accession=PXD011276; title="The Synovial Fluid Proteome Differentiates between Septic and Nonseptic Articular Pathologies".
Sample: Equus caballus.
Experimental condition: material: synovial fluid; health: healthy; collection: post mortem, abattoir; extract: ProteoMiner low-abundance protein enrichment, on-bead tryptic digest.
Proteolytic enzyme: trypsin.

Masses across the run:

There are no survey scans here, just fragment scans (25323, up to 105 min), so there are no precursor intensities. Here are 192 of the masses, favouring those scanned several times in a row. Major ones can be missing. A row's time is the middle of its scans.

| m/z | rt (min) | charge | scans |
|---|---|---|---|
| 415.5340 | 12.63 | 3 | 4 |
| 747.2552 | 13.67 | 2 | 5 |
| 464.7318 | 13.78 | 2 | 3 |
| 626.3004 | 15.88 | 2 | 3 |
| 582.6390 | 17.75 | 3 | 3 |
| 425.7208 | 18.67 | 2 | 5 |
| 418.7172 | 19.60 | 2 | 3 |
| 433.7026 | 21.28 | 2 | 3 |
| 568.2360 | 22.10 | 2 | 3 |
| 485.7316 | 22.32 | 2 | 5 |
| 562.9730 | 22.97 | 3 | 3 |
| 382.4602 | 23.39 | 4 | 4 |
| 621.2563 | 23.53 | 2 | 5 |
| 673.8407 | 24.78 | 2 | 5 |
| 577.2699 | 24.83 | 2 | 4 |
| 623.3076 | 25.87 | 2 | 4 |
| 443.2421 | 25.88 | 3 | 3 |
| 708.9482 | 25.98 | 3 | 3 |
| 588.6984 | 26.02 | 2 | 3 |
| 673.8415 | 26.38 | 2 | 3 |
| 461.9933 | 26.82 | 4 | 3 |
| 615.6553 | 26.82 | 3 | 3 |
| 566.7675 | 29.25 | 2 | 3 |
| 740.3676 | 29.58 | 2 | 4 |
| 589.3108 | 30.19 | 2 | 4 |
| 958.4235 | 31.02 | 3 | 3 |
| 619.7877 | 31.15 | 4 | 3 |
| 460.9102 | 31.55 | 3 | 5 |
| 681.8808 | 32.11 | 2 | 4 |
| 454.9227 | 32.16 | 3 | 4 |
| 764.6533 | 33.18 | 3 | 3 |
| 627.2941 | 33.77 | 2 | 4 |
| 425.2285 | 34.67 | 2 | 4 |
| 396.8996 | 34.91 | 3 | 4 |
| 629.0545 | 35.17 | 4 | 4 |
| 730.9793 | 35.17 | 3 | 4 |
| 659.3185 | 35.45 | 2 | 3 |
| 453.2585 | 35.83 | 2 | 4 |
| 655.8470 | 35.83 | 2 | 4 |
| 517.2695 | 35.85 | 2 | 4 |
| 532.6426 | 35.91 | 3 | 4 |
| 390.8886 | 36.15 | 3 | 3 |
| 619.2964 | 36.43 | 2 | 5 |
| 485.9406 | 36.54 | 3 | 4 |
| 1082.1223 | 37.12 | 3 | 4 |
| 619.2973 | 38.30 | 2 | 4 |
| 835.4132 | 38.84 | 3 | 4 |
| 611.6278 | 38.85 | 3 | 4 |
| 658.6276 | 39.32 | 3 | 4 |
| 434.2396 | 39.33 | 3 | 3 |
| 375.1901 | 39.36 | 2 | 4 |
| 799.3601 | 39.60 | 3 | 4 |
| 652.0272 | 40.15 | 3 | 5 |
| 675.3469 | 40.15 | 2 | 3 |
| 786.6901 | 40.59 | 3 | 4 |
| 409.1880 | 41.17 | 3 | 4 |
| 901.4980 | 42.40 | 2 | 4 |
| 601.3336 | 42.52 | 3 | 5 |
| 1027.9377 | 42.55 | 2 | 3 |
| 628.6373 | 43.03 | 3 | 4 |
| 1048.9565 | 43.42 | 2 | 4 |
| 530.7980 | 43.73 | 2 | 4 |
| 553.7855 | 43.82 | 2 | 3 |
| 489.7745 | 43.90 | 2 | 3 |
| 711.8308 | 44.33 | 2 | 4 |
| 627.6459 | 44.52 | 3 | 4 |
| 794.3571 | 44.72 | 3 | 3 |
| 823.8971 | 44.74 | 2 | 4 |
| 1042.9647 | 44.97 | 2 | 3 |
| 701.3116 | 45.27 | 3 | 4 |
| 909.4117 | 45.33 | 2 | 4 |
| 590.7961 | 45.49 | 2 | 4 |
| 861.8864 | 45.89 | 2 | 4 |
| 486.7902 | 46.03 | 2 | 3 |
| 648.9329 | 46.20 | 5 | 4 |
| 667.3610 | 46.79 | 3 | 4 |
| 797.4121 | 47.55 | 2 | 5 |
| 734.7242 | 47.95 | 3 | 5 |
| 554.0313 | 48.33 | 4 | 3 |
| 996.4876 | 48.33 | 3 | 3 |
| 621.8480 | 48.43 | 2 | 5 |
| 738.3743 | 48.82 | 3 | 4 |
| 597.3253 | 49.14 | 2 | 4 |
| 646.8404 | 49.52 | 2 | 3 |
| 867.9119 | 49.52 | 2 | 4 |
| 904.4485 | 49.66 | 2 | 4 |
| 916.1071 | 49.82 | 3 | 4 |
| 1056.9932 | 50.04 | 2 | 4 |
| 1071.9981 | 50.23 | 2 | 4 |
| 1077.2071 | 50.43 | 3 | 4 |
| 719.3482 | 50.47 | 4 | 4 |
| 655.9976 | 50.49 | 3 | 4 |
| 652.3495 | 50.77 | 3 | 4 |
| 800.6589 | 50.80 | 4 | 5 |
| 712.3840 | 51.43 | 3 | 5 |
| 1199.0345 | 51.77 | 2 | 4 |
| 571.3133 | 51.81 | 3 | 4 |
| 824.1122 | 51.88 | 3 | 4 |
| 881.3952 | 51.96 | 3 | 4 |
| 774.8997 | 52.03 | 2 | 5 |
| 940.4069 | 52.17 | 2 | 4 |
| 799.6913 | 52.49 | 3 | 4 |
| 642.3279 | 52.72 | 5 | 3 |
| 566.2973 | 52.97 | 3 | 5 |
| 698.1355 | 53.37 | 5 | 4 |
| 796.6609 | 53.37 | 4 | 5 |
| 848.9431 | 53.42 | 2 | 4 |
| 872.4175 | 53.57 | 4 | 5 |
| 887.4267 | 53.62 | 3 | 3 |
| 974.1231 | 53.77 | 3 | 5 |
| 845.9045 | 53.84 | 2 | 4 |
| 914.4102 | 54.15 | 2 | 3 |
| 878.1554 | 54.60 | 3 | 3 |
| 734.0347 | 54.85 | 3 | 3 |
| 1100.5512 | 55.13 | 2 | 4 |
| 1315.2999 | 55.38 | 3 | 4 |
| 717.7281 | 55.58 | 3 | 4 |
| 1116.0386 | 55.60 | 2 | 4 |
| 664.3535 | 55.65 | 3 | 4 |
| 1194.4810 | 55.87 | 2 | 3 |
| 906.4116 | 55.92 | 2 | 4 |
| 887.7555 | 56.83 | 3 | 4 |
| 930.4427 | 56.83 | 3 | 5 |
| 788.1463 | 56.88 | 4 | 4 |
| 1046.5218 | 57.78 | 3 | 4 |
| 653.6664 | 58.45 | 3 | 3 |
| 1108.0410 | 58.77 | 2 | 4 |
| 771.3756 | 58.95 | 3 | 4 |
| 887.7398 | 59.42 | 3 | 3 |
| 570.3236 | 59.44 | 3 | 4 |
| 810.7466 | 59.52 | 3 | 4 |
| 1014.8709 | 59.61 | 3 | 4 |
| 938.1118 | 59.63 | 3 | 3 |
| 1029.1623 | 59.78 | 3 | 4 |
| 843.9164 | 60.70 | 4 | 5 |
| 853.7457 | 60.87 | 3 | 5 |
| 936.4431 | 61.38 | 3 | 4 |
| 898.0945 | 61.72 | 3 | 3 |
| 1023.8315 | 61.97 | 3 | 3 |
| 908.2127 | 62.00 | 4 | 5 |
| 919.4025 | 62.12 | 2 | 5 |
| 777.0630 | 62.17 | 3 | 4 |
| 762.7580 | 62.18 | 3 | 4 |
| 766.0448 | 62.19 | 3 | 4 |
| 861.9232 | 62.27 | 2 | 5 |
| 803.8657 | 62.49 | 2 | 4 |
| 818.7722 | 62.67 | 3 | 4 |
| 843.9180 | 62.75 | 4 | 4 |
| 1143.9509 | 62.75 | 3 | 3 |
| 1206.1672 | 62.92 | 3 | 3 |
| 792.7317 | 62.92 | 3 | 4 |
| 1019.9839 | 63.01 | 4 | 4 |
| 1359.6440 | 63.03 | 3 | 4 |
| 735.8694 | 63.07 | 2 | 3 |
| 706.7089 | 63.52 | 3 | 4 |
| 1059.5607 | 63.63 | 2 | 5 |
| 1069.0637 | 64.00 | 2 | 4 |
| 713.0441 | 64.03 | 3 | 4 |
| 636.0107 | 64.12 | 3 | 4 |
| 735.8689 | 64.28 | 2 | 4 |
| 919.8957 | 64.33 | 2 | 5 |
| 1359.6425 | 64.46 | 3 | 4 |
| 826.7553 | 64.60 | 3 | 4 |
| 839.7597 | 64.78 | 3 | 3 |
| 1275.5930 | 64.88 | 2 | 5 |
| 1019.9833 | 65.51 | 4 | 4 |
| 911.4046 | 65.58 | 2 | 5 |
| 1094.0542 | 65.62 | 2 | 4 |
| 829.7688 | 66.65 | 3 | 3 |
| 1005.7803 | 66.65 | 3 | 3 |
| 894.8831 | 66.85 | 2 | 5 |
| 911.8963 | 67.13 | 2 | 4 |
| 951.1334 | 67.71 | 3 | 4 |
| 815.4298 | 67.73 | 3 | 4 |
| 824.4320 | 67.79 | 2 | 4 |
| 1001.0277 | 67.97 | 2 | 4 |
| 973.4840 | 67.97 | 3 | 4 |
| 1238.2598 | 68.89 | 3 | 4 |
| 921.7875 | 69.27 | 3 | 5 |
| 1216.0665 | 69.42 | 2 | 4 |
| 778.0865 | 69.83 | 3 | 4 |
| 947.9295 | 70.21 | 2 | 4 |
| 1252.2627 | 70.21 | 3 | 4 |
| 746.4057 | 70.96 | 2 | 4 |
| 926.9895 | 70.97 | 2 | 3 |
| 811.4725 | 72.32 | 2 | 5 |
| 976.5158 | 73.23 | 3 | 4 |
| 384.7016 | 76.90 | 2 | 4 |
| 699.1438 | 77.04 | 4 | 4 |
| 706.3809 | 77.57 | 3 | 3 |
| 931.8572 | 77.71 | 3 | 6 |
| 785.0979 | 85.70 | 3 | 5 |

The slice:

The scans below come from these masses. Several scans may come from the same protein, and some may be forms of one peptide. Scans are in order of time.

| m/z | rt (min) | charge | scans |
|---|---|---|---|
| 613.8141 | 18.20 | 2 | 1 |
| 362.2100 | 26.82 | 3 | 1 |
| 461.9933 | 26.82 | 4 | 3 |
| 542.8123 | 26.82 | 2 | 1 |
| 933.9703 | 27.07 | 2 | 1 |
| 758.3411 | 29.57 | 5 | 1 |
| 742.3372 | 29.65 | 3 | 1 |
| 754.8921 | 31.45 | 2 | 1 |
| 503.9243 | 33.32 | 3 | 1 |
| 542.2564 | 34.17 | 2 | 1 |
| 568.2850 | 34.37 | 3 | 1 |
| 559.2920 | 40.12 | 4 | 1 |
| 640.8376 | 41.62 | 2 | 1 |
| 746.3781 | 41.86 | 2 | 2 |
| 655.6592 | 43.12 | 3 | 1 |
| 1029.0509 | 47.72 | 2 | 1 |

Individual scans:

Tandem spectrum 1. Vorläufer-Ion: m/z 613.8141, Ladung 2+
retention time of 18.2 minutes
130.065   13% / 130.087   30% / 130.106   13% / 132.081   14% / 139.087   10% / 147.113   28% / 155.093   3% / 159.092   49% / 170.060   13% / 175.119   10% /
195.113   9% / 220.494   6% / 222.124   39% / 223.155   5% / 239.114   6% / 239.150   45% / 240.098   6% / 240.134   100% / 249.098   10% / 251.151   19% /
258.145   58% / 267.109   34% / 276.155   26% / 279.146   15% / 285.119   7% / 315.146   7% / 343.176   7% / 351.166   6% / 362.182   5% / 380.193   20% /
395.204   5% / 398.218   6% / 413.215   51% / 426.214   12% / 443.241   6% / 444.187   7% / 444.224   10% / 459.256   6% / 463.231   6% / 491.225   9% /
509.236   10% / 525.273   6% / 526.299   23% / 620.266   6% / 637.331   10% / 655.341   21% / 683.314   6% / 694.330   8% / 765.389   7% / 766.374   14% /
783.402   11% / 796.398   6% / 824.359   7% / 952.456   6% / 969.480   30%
Fragment matches: {"b2-H2O": 240.134, "b2": 258.145, "y3": 413.215, "W immonium": 159.092, "HE internal": 267.109, "y1-NH3": 130.087, "y7": 969.480, "y1": 147.113, "y2": 276.155, "y4": 526.299, "y5": 655.341, "ELH internal": 380.193, "LH internal": 251.151, "y6-NH3": 766.374, "b3-H2O": 426.214, "y6": 783.402, "b3": 444.224, "HE-H2O internal": 249.098, "y5-H2O": 637.331, "ELHE internal": 509.236, "WQE internal": 444.187, "y6-H2O": 765.389, "WQ internal": 315.146, "b6-H2O": 796.398, "HE-CO internal": 239.114, "b5^2": 351.166, "y7-NH3": 952.456, "KWQ internal": 443.241, "b5-H2O": 683.314, "ELH-H2O internal": 362.182, "y3-H2O": 395.204, "LH-CO internal": 223.155}
Interpretation: Q(+0.98)KWQELHEK
Confidence in the match: probable
Source protein: Apolipoprotein A-I (APOA1, A0A9L0RR06)

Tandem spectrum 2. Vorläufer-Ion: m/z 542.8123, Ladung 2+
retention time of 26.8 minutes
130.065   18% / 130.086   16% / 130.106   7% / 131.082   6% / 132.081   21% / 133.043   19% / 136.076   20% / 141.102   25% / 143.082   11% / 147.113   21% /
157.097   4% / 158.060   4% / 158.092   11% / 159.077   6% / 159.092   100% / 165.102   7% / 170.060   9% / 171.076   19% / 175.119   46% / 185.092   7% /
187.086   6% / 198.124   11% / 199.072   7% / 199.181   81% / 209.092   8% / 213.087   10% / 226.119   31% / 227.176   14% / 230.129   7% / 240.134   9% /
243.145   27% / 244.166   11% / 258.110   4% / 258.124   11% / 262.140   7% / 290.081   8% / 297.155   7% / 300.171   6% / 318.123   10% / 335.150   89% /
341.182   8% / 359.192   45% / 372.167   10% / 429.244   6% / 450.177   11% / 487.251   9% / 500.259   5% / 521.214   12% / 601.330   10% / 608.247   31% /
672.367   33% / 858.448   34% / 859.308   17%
Fragment matches: {"W immonium": 159.092, "a2": 199.181, "y3": 359.192, "y7": 858.448, "y6": 672.367, "y1": 147.113, "y1-NH3": 130.086, "b2": 227.176, "WAN internal": 372.167, "y5": 601.330, "y3-H2O": 341.182, "y2": 262.140, "WANK internal": 500.259}
Interpretation: LLWANKPDK
Confidence in the match: confident
Source protein: Sorting nexin-1 (SNX1, A0A5F5PGU1)

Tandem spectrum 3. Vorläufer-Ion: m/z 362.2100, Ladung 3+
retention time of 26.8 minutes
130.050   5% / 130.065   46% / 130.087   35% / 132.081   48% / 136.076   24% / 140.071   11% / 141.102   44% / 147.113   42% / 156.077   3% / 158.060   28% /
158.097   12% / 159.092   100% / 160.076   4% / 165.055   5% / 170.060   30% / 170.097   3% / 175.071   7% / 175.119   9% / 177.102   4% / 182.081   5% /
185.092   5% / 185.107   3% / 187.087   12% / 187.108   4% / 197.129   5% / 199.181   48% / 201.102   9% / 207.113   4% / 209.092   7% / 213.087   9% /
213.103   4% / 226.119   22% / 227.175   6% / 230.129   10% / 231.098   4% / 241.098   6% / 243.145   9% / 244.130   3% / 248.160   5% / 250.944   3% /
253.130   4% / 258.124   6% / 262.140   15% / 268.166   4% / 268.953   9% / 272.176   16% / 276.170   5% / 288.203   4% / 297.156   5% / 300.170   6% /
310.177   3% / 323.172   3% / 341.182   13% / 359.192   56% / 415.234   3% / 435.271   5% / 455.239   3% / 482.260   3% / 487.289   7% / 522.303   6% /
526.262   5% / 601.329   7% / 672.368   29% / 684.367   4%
Same neutral mass as scan 2, at another charge and at about the same time. Shared peaks include that scan's b2, y1, y2, y3, y5 and y6.
Fragment matches: {"W immonium": 159.092, "y3": 359.192, "a2": 199.181, "y1": 147.113, "y1-NH3": 130.087, "y6": 672.368, "LW-CO internal": 272.176, "y2": 262.140, "y3-H2O": 341.182, "WA-CO internal": 230.129, "NK internal": 243.145, "PD internal": 213.087, "y5": 601.329, "y4": 487.289, "LW internal": 300.170, "WA internal": 258.124, "b2": 227.175, "PD-CO internal": 185.092, "y2-H2O": 244.130}
Interpretation: LLWANKPDK
Confidence in the match: confident
Source protein: Sorting nexin-1 (SNX1, A0A5F5PGU1)

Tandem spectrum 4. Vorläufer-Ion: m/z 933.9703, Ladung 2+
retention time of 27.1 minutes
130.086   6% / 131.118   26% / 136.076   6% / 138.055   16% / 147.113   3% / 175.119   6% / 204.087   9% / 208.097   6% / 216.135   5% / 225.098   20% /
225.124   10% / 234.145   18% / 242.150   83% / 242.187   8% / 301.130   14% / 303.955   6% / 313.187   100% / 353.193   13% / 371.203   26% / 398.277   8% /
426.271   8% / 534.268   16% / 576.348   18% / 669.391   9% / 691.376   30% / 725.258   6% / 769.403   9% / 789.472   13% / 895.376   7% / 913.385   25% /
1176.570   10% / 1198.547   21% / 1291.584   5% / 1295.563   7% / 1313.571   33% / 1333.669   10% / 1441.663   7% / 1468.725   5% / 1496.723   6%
Fragment matches: {"b3": 313.187, "b2": 242.150, "y13": 1313.571, "b6": 691.376, "y3": 371.203, "HS internal": 225.098, "y2": 234.145, "y4": 534.268, "YH internal": 301.130, "y3-H2O": 353.193, "b14": 1333.669, "b2-NH3": 225.124, "y12": 1176.570, "LK internal": 242.187, "b4": 426.271, "a4": 398.277, "y13-H2O": 1295.563, "y14": 1441.663, "Y immonium": 136.076, "b15": 1496.723, "y1-NH3": 130.086, "y2-H2O": 216.135, "y1": 147.113}
Interpretation: LQALKDGGGASLAEYHSK with a sodium ion in place of a proton (+21.982 Da) (unlocalised)
Confidence in the match: probable
Source protein: Apolipoprotein A-I (APOA1, A0A9L0RR06)

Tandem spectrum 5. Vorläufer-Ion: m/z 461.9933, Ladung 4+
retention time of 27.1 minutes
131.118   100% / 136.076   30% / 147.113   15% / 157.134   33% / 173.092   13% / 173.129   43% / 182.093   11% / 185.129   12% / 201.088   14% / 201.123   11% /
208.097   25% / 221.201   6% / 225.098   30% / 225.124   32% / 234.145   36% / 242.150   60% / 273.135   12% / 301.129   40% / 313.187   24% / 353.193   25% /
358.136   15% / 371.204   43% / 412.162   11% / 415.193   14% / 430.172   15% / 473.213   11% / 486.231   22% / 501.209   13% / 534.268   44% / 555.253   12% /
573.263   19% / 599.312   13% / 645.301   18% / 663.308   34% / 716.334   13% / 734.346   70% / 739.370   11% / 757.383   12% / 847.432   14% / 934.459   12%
Against scan 4, the neutral mass is about 21.98 Da lighter. Shared peaks include scan 4's b2, b3, y1, y2, y3 and y4.
Fragment matches: {"y6": 734.346, "b2": 242.150, "y4": 534.268, "y3": 371.204, "SL-CO internal": 173.129, "YH internal": 301.129, "y2": 234.145, "y5": 663.308, "AL-CO internal": 157.134, "b2-NH3": 225.124, "Y immonium": 136.076, "HS internal": 225.098, "y3-H2O": 353.193, "b3": 313.187, "y5-H2O": 645.301, "y1": 147.113, "EYH internal": 430.172, "y7": 847.432, "AE internal": 201.088, "AEYH internal": 501.209, "y6-H2O": 716.334, "AE-CO internal": 173.092, "y8": 934.459, "YH-CO internal": 273.135, "AL internal": 185.129, "SL internal": 201.123, "EYH-H2O internal": 412.162}
Interpretation: LQALKDGGGASLAEYHSK
Confidence in the match: confident
Source protein: Apolipoprotein A-I (APOA1, A0A9L0RR06)

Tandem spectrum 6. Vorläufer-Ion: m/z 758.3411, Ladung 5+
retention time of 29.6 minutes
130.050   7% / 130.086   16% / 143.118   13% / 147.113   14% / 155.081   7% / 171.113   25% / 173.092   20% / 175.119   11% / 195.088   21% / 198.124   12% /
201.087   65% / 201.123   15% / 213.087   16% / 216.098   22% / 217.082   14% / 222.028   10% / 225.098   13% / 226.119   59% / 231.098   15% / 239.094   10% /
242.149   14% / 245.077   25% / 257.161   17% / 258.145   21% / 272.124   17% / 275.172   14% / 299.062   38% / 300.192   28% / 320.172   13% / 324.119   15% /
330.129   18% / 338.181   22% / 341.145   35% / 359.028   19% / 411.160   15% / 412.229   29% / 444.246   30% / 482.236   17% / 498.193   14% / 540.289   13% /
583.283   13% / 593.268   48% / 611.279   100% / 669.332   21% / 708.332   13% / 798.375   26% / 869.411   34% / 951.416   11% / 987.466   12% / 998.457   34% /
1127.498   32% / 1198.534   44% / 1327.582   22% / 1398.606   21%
Fragment matches: {"b6": 611.279, "AE internal": 201.087, "PQ internal": 226.119, "b6-H2O": 593.268, "y10": 1198.534, "PQD internal": 341.145, "y8": 998.457, "y7": 869.411, "y9": 1127.498, "y3": 412.229, "y6": 798.375, "GL internal": 171.113, "DE internal": 245.077, "SQ internal": 216.098, "y11": 1327.582, "b3": 338.181, "y12": 1398.606, "y5": 669.332, "HG internal": 195.088, "y2-NH3": 258.145, "AE-CO internal": 173.092, "EAE internal": 330.129, "AEA internal": 272.124, "y2-H2O": 257.161, "b5": 482.236, "y1-NH3": 130.086, "ET-H2O internal": 213.087, "b2": 201.123, "ET internal": 231.098, "HGSE internal": 411.160, "y2": 275.172, "y1": 147.113, "GLA internal": 242.149, "SE internal": 217.082, "y4": 540.289, "b3-H2O": 320.172, "a6": 583.283, "GL-CO internal": 143.118, "SH internal": 225.098, "b7": 708.332, "PQ-CO internal": 198.124, "b9": 951.416, "GP internal": 155.081}
Interpretation: LSHGSEPQDETEPRGPEGTSQGLAEAEEAEEQHQK
Confidence in the match: confident
Source protein: Lymphocyte specific protein 1 (LSP1, A0A9L0SA76)

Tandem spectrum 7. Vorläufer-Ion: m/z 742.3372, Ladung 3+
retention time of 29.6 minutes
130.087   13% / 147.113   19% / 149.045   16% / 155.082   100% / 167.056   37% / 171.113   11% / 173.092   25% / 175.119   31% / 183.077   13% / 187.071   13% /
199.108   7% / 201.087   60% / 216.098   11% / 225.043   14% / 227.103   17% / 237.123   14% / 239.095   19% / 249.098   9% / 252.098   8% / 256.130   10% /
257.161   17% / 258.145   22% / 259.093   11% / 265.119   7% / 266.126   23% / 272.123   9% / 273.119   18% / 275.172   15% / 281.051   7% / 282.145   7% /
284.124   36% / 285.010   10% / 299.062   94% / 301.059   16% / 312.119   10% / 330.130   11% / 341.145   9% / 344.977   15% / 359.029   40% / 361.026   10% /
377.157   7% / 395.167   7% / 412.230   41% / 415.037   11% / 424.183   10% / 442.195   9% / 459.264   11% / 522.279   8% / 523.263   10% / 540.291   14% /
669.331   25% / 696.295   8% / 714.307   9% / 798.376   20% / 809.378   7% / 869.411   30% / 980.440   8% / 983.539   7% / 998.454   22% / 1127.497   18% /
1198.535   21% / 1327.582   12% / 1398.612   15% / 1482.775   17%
Compared with scan 6, this peptide measures about 1562.68 Da lighter. Shared peaks include scan 6's y5, y6, y7, y8, y9, y10, y11 and y12.
Fragment matches: {"b2": 155.082, "AE internal": 201.087, "y3": 412.230, "b3": 284.124, "y7": 869.411, "AE-CO internal": 173.092, "y5": 669.331, "QH internal": 266.126, "y8": 998.454, "y2-NH3": 258.145, "y10": 1198.535, "y6": 798.376, "y1": 147.113, "y9": 1127.497, "SQG internal": 273.119, "y2-H2O": 257.161, "PE internal": 227.103, "y2": 275.172, "y12": 1398.612, "y4": 540.291, "y1-NH3": 130.087, "EG internal": 187.071, "AE-H2O internal": 183.077, "y11": 1327.582, "SQ internal": 216.098, "EE internal": 259.093, "EAE internal": 330.130, "GL internal": 171.113, "EAE-H2O internal": 312.119, "a3": 256.130, "b5-H2O": 424.183, "y4-NH3": 523.263, "b8": 714.307, "b4": 341.145, "b5": 442.195, "AEA internal": 272.123, "y4-H2O": 522.279, "y8-H2O": 980.440, "b8-H2O": 696.295, "EQH-H2O internal": 377.157, "PE-CO internal": 199.108, "EQH internal": 395.167, "b9-H2O": 809.378}
Interpretation: GPEGTSQGLAEAEEAEEQHQK
Confidence in the match: confident
Source protein: Lymphocyte specific protein 1 (LSP1, A0A9L0SA76)

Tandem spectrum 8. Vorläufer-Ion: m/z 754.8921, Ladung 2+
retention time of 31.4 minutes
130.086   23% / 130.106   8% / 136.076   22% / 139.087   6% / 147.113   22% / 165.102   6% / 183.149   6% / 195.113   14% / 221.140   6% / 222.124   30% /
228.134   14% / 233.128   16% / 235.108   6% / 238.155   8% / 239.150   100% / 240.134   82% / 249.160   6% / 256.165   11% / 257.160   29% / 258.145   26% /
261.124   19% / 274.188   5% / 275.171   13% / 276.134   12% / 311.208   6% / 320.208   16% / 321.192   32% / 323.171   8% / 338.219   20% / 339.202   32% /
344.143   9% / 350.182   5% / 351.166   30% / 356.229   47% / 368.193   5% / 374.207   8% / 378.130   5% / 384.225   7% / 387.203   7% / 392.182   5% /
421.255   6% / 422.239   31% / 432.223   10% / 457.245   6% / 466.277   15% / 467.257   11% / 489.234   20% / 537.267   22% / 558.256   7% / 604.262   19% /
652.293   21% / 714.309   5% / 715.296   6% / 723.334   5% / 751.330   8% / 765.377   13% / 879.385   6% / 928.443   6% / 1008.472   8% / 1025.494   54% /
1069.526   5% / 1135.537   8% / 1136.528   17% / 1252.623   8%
Fragment matches: {"b2-H2O": 239.150, "b2-NH3": 240.134, "y8": 1025.494, "b3": 356.229, "b3-NH3": 339.202, "y3": 422.239, "b2": 257.160, "y2-NH3": 258.145, "y1-NH3": 130.086, "Y immonium": 136.076, "y4": 537.267, "y1": 147.113, "y5": 652.293, "PYLD internal": 489.234, "b3-H2O": 338.219, "PY internal": 261.124, "PYLDD internal": 604.262, "y9-NH3": 1136.528, "PY-CO internal": 233.128, "b4-H2O": 466.277, "VQ internal": 228.134, "y6": 765.377, "y2": 275.171, "FQ internal": 276.134, "b4-NH3": 467.257, "LDD internal": 344.143, "PYLDDF internal": 751.330, "PYL internal": 374.207, "y10": 1252.623, "y8-NH3": 1008.472, "y9-H2O": 1135.537, "y7": 928.443, "DDF internal": 378.130, "b9-H2O": 1069.526, "YLD internal": 392.182}
Interpretation: QKVQPYLDDFQK
Confidence in the match: confident
Source protein: Apolipoprotein A-I (APOA1, A0A9L0RR06)

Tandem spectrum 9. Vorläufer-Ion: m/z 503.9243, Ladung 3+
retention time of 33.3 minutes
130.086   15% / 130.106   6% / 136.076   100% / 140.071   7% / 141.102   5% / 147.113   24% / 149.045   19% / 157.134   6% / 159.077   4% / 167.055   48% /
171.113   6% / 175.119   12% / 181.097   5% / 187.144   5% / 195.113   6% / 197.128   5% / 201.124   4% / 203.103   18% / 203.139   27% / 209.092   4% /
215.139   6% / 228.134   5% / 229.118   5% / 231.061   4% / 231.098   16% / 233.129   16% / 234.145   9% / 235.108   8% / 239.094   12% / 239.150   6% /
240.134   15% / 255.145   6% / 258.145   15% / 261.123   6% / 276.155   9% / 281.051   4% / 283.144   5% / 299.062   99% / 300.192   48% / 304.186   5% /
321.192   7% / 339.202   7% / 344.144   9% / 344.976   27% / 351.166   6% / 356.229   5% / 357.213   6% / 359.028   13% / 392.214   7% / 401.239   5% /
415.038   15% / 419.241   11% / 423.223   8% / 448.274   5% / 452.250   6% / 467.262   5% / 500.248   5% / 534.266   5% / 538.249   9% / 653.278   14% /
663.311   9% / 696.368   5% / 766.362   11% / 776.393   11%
Relative to scan 8, this peptide measures about 0.98 Da heavier. Recurring here: that scan's b3 and y1. Shifted by that mass: scan 8's y2 to 276.155, y3 to 423.223, y4 to 538.249, y5 to 653.278, y6 to 766.362.
Fragment matches: {"Y immonium": 136.076, "y1": 147.113, "y1-NH3": 130.086, "y2-H2O": 258.145, "b2-NH3": 240.134, "y5": 653.278, "y6": 766.362, "LDD internal": 344.144, "y2": 276.155, "y4": 538.249, "y3": 423.223, "b3-NH3": 339.202, "b2-H2O": 239.150, "b4-NH3": 467.262, "b3": 356.229}
Interpretation: QKVQPYLDDFQ(+0.98)K
Confidence in the match: confident
Source protein: Apolipoprotein A-I (APOA1, A0A9L0RR06)

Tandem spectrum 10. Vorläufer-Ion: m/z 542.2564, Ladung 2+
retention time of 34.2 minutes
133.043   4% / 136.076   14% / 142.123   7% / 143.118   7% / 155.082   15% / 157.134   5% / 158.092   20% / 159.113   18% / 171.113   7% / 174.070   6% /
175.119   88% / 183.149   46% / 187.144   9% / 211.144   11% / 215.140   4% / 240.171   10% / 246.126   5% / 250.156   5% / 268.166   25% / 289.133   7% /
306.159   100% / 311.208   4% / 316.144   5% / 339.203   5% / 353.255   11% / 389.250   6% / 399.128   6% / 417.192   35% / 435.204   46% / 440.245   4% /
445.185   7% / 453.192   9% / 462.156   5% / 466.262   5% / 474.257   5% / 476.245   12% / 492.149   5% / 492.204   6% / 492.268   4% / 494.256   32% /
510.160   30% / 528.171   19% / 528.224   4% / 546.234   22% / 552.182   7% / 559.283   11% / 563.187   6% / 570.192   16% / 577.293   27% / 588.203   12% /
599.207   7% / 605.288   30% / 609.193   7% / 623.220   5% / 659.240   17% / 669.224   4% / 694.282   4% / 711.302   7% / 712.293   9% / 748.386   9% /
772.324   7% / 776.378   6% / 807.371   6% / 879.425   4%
Fragment matches: {"y2": 306.159, "y1": 175.119, "y3": 435.204, "PL-CO internal": 183.149, "y3-H2O": 417.192, "y1-NH3": 158.092, "y5": 659.240, "y4-H2O": 570.192, "y4": 588.203, "PL internal": 211.144, "a2": 187.144, "y2-NH3": 289.133, "y6": 772.324, "b2": 215.140}
Interpretation: LTPLAEEMR plus an aluminium ion in place of three protons (+23.958 Da), site not determined
Confidence in the match: probable
Source protein: Apolipoprotein A-I (APOA1, A0A9L0RR06)

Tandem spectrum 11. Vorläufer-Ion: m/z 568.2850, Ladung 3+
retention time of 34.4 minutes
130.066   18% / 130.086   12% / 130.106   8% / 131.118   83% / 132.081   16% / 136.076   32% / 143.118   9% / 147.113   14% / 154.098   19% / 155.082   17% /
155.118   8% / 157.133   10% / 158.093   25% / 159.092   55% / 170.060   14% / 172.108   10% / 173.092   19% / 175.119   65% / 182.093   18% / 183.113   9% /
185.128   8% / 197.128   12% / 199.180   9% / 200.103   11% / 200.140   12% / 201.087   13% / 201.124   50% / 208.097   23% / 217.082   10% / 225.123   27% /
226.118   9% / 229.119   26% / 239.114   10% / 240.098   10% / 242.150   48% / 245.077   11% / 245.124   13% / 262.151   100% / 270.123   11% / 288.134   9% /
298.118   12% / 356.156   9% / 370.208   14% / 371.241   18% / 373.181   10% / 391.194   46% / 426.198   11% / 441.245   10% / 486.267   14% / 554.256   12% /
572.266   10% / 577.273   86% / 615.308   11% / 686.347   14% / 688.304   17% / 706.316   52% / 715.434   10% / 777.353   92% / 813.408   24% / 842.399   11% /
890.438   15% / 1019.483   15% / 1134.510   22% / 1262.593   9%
Fragment matches: {"y2": 262.151, "y6": 777.353, "y4": 577.273, "y1": 175.119, "W immonium": 159.092, "y5": 706.316, "b2": 242.150, "y3": 391.194, "b2-NH3": 225.123, "y1-NH3": 158.093, "b7": 813.408, "y9": 1134.510, "AE-CO internal": 173.092, "y5-H2O": 688.304, "y7": 890.438, "y8": 1019.483, "b3": 370.208, "AE internal": 201.087, "y2-NH3": 245.124, "AK internal": 200.140, "DE internal": 245.077, "QA internal": 200.103, "b4": 441.245, "y3-H2O": 373.181, "QA-CO internal": 172.108, "IA-CO internal": 157.133, "ES internal": 217.082, "y10": 1262.593, "IA internal": 185.128}
Interpretation: LQQAKDEIAEWESR
Confidence in the match: confident
Source protein: Sorting nexin-1 (SNX1, A0A5F5PGU1)

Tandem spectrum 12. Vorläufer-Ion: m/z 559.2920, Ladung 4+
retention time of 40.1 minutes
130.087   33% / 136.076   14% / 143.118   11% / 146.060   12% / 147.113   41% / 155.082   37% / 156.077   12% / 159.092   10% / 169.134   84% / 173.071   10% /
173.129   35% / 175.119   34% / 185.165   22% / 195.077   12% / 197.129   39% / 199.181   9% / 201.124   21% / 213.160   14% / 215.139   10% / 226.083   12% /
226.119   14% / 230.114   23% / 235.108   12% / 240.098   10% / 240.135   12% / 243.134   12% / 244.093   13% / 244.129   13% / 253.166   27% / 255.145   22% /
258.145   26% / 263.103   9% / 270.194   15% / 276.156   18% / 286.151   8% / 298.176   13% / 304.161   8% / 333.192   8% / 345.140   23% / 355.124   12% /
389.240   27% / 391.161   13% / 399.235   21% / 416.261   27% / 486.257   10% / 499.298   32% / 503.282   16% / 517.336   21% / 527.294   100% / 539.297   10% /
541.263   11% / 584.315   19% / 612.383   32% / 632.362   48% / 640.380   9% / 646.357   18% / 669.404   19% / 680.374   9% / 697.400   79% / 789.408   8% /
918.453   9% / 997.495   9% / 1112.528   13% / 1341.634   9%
Fragment matches: {"b4": 527.294, "PV-CO internal": 169.134, "b6": 697.400, "y5": 632.362, "y1": 147.113, "PV internal": 197.129, "GP internal": 155.082, "VT-CO internal": 173.129, "y1-NH3": 130.087, "a4": 499.298, "a5": 612.383, "y3": 389.240, "b2-NH3": 253.166, "y2-H2O": 258.145, "TQD internal": 345.140, "TQ internal": 230.114, "b4-H2O^2": 255.145, "b3": 399.235, "VT internal": 201.124, "y4": 517.336, "a6": 669.404, "y2": 276.156, "b2": 270.194, "DK internal": 244.129, "QDF internal": 391.161, "y8": 1112.528, "PVT internal": 298.176, "QD internal": 244.093, "LE internal": 243.134, "DF-CO internal": 235.108, "PVTQD internal": 541.263, "W immonium": 159.092, "DKLE internal": 486.257, "LE-CO internal": 215.139, "b5": 640.380, "y10": 1341.634, "y7": 997.495, "b6-NH3": 680.374, "DF internal": 263.103, "RE internal": 286.151}
Interpretation: LREQLGPVTQDFW(+31.99)DKLEK
Confidence in the match: probable
Source protein: Apolipoprotein A-I (APOA1, A0A9L0RR06)

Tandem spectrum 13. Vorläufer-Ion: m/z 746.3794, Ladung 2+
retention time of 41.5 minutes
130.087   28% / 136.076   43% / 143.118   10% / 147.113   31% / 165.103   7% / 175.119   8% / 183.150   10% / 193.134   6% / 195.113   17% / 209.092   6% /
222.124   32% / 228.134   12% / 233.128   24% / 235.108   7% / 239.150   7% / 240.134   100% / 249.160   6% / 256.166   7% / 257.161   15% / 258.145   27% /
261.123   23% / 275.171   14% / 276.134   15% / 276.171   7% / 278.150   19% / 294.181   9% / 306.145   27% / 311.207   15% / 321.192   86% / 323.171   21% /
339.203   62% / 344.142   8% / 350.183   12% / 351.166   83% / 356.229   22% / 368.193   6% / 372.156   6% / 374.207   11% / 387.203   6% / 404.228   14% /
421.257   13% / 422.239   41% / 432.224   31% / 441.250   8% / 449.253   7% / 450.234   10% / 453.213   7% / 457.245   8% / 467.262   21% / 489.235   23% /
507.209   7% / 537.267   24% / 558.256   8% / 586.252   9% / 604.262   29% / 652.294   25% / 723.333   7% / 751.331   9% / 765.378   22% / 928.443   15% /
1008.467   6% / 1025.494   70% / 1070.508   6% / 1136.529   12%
Compared with scan 8, this peptide measures about 17.03 Da lighter. Recurring here: scan 8's y1, y2, y3, y4, y5, y6, y7 and y8. Moved by the same mass: scan 8's b2 to 240.134, b3 to 339.203.
Fragment matches: {"b2": 240.134, "b3-H2O": 321.192, "y8": 1025.494, "b3": 339.203, "Y immonium": 136.076, "y3": 422.239, "b2-H2O": 222.124, "y1": 147.113, "PYLDD internal": 604.262, "y1-NH3": 130.087, "y2-NH3": 258.145, "y5": 652.294, "y4": 537.267, "PY-CO internal": 233.128, "PYLD internal": 489.235, "PY internal": 261.123, "y6": 765.378, "KVQ internal": 356.229, "b4": 467.262, "y7": 928.443, "FQ internal": 276.134, "y2-H2O": 257.161, "a3": 311.207, "y3-H2O": 404.228, "y2": 275.171, "y9-NH3": 1136.529, "VQ internal": 228.134, "PYL internal": 374.207, "b4-NH3": 450.234, "PYLDDF internal": 751.331, "b4-H2O": 449.253, "YLDD internal": 507.209, "y8-NH3": 1008.467, "b9": 1070.508}
Interpretation: (-17.03)-QKVQPYLDDFQK
Confidence in the match: confident
Source protein: Apolipoprotein A-I (APOA1, A0A9L0RR06)

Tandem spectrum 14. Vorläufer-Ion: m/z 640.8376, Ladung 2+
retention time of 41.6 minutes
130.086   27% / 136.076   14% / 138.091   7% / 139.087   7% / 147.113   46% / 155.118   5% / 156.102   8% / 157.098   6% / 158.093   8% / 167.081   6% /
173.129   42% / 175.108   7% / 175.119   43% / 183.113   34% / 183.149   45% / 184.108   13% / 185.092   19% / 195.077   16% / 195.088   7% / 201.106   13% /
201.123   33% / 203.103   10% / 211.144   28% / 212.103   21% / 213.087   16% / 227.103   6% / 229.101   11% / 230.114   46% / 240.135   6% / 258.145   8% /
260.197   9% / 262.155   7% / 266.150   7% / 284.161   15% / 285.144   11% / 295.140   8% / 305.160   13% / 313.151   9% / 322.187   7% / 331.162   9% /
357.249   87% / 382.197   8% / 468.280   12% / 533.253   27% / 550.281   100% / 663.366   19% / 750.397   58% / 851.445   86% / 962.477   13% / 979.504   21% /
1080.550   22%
Fragment matches: {"y4": 550.281, "y7": 851.445, "y6": 750.397, "TQ internal": 230.114, "LP-CO internal": 183.149, "y1": 175.119, "a2": 173.129, "b2-H2O": 183.113, "b2": 201.123, "LP internal": 211.144, "y4-NH3": 533.253, "y9": 1080.550, "TQ-H2O internal": 212.103, "y8": 979.504, "y5": 663.366, "TT-H2O internal": 185.092, "b3-H2O": 284.161, "y2-NH3": 305.160, "y8-NH3": 962.477, "PM-CO internal": 201.106, "PM internal": 229.101, "TT internal": 203.103, "TTQ internal": 331.162, "TTQ-H2O internal": 313.151, "y1-NH3": 158.093, "y2": 322.187, "TT-CO internal": 175.108}
Interpretation: VTTQTSLPMFR
Confidence in the match: confident
Source protein: Sorting nexin-1 (SNX1, A0A5F5PGU1)

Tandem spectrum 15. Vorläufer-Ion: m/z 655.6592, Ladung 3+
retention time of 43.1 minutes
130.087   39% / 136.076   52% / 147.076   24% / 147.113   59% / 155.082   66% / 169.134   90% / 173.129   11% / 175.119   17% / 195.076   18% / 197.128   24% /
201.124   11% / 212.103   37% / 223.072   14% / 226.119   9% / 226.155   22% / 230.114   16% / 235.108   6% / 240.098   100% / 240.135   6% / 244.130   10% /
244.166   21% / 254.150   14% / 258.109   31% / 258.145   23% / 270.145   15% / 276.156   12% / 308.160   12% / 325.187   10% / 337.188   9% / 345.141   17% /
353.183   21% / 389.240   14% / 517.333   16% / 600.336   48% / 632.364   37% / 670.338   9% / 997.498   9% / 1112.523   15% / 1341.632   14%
Against scan 12, the neutral mass is about 269.18 Da lighter. Recurring here: that scan's y1, y2, y3, y4, y5, y7, y8 and y10. Moved by the same mass: that scan's b4 to 258.109 (b2 here).
Fragment matches: {"b2-H2O": 240.098, "PV-CO internal": 169.134, "GP internal": 155.082, "y1": 147.113, "y1-NH3": 130.087, "y5": 632.364, "b2": 258.109, "PV internal": 197.128, "y2-H2O": 258.145, "b3-H2O": 353.183, "TQD internal": 345.141, "a2": 230.114, "y4": 517.333, "y8": 1112.523, "y3": 389.240, "y10": 1341.632, "GPV internal": 254.150, "y2": 276.156, "VT-CO internal": 173.129, "VT internal": 201.124, "DK internal": 244.130, "y7": 997.498}
Interpretation: EQLGPVTQDFW(+31.99)DKLEK
Confidence in the match: probable
Source protein: Apolipoprotein A-I (APOA1, A0A9L0RR06)

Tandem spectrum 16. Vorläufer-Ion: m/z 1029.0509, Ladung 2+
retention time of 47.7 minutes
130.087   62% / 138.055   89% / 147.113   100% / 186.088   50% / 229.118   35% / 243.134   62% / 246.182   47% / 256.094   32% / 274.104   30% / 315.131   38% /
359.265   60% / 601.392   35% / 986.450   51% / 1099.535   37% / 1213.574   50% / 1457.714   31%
Fragment matches: {"y1": 147.113, "y1-NH3": 130.087, "EL internal": 243.134, "y3": 359.265, "b8": 986.450, "b10": 1213.574, "y2": 246.182, "b9": 1099.535, "DL internal": 229.118, "y5": 601.392, "b2-H2O": 256.094, "b2": 274.104}
Interpretation: (+57.02)-DTEGLRQELNKDLELVK
Confidence in the match: possible
Not ruled out: D(+57.02)TEGLRQELNKDLELVK - unlikely
Source protein: Apolipoprotein A-I (APOA1, A0A9L0RR06), if the peptide is right

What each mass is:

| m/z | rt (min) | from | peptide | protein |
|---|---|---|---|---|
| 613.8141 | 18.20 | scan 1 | Q(+0.98)KWQELHEK | APOA1 |
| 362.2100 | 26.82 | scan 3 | LLWANKPDK | SNX1 |
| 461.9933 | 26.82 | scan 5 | LQALKDGGGASLAEYHSK | APOA1 |
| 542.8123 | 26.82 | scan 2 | LLWANKPDK | SNX1 |
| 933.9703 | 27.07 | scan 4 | LQALKDGGGASLAEYHSK with a sodium ion in place of a proton (+21.982 Da) (unlocalised) | APOA1 |
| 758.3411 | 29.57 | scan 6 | LSHGSEPQDETEPRGPEGTSQGLAEAEEAEEQHQK | LSP1 |
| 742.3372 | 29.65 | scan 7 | GPEGTSQGLAEAEEAEEQHQK | LSP1 |
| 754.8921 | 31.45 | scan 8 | QKVQPYLDDFQK | APOA1 |
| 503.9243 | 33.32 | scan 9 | QKVQPYLDDFQ(+0.98)K | APOA1 |
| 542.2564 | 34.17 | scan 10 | LTPLAEEMR with an aluminium ion in place of three protons (+23.958 Da) (unlocalised) | APOA1 |
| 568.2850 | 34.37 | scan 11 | LQQAKDEIAEWESR | SNX1 |
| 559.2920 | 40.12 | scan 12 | LREQLGPVTQDFW(+31.99)DKLEK | APOA1 |
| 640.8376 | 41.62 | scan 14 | VTTQTSLPMFR | SNX1 |
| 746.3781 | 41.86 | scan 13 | (-17.03)-QKVQPYLDDFQK | APOA1 |
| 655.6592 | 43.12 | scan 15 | EQLGPVTQDFW(+31.99)DKLEK | APOA1 |
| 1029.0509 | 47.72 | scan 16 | (+57.02)-DTEGLRQELNKDLELVK (uncertain) | APOA1, if the peptide is right |

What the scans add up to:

- Scans 1, 4, 5, 8, 9, 10, 12, 13 and 15: 6 peptides of Apolipoprotein A-I (APOA1, A0A9L0RR06). These scans cover residues 83-100, 118-129, 140-157 and 186-203 of its 251 residues. Scan 16 may belong here too.
- Scans 2, 3, 11 and 14: 3 peptides of Sorting nexin-1 (SNX1, A0A5F5PGU1). These scans cover residues 204-214 and 474-496 of its 559 residues.
- Scans 6 and 7: 2 peptides of Lymphocyte specific protein 1 (LSP1, A0A9L0SA76). These scans cover residues 343-377 of its 547 residues.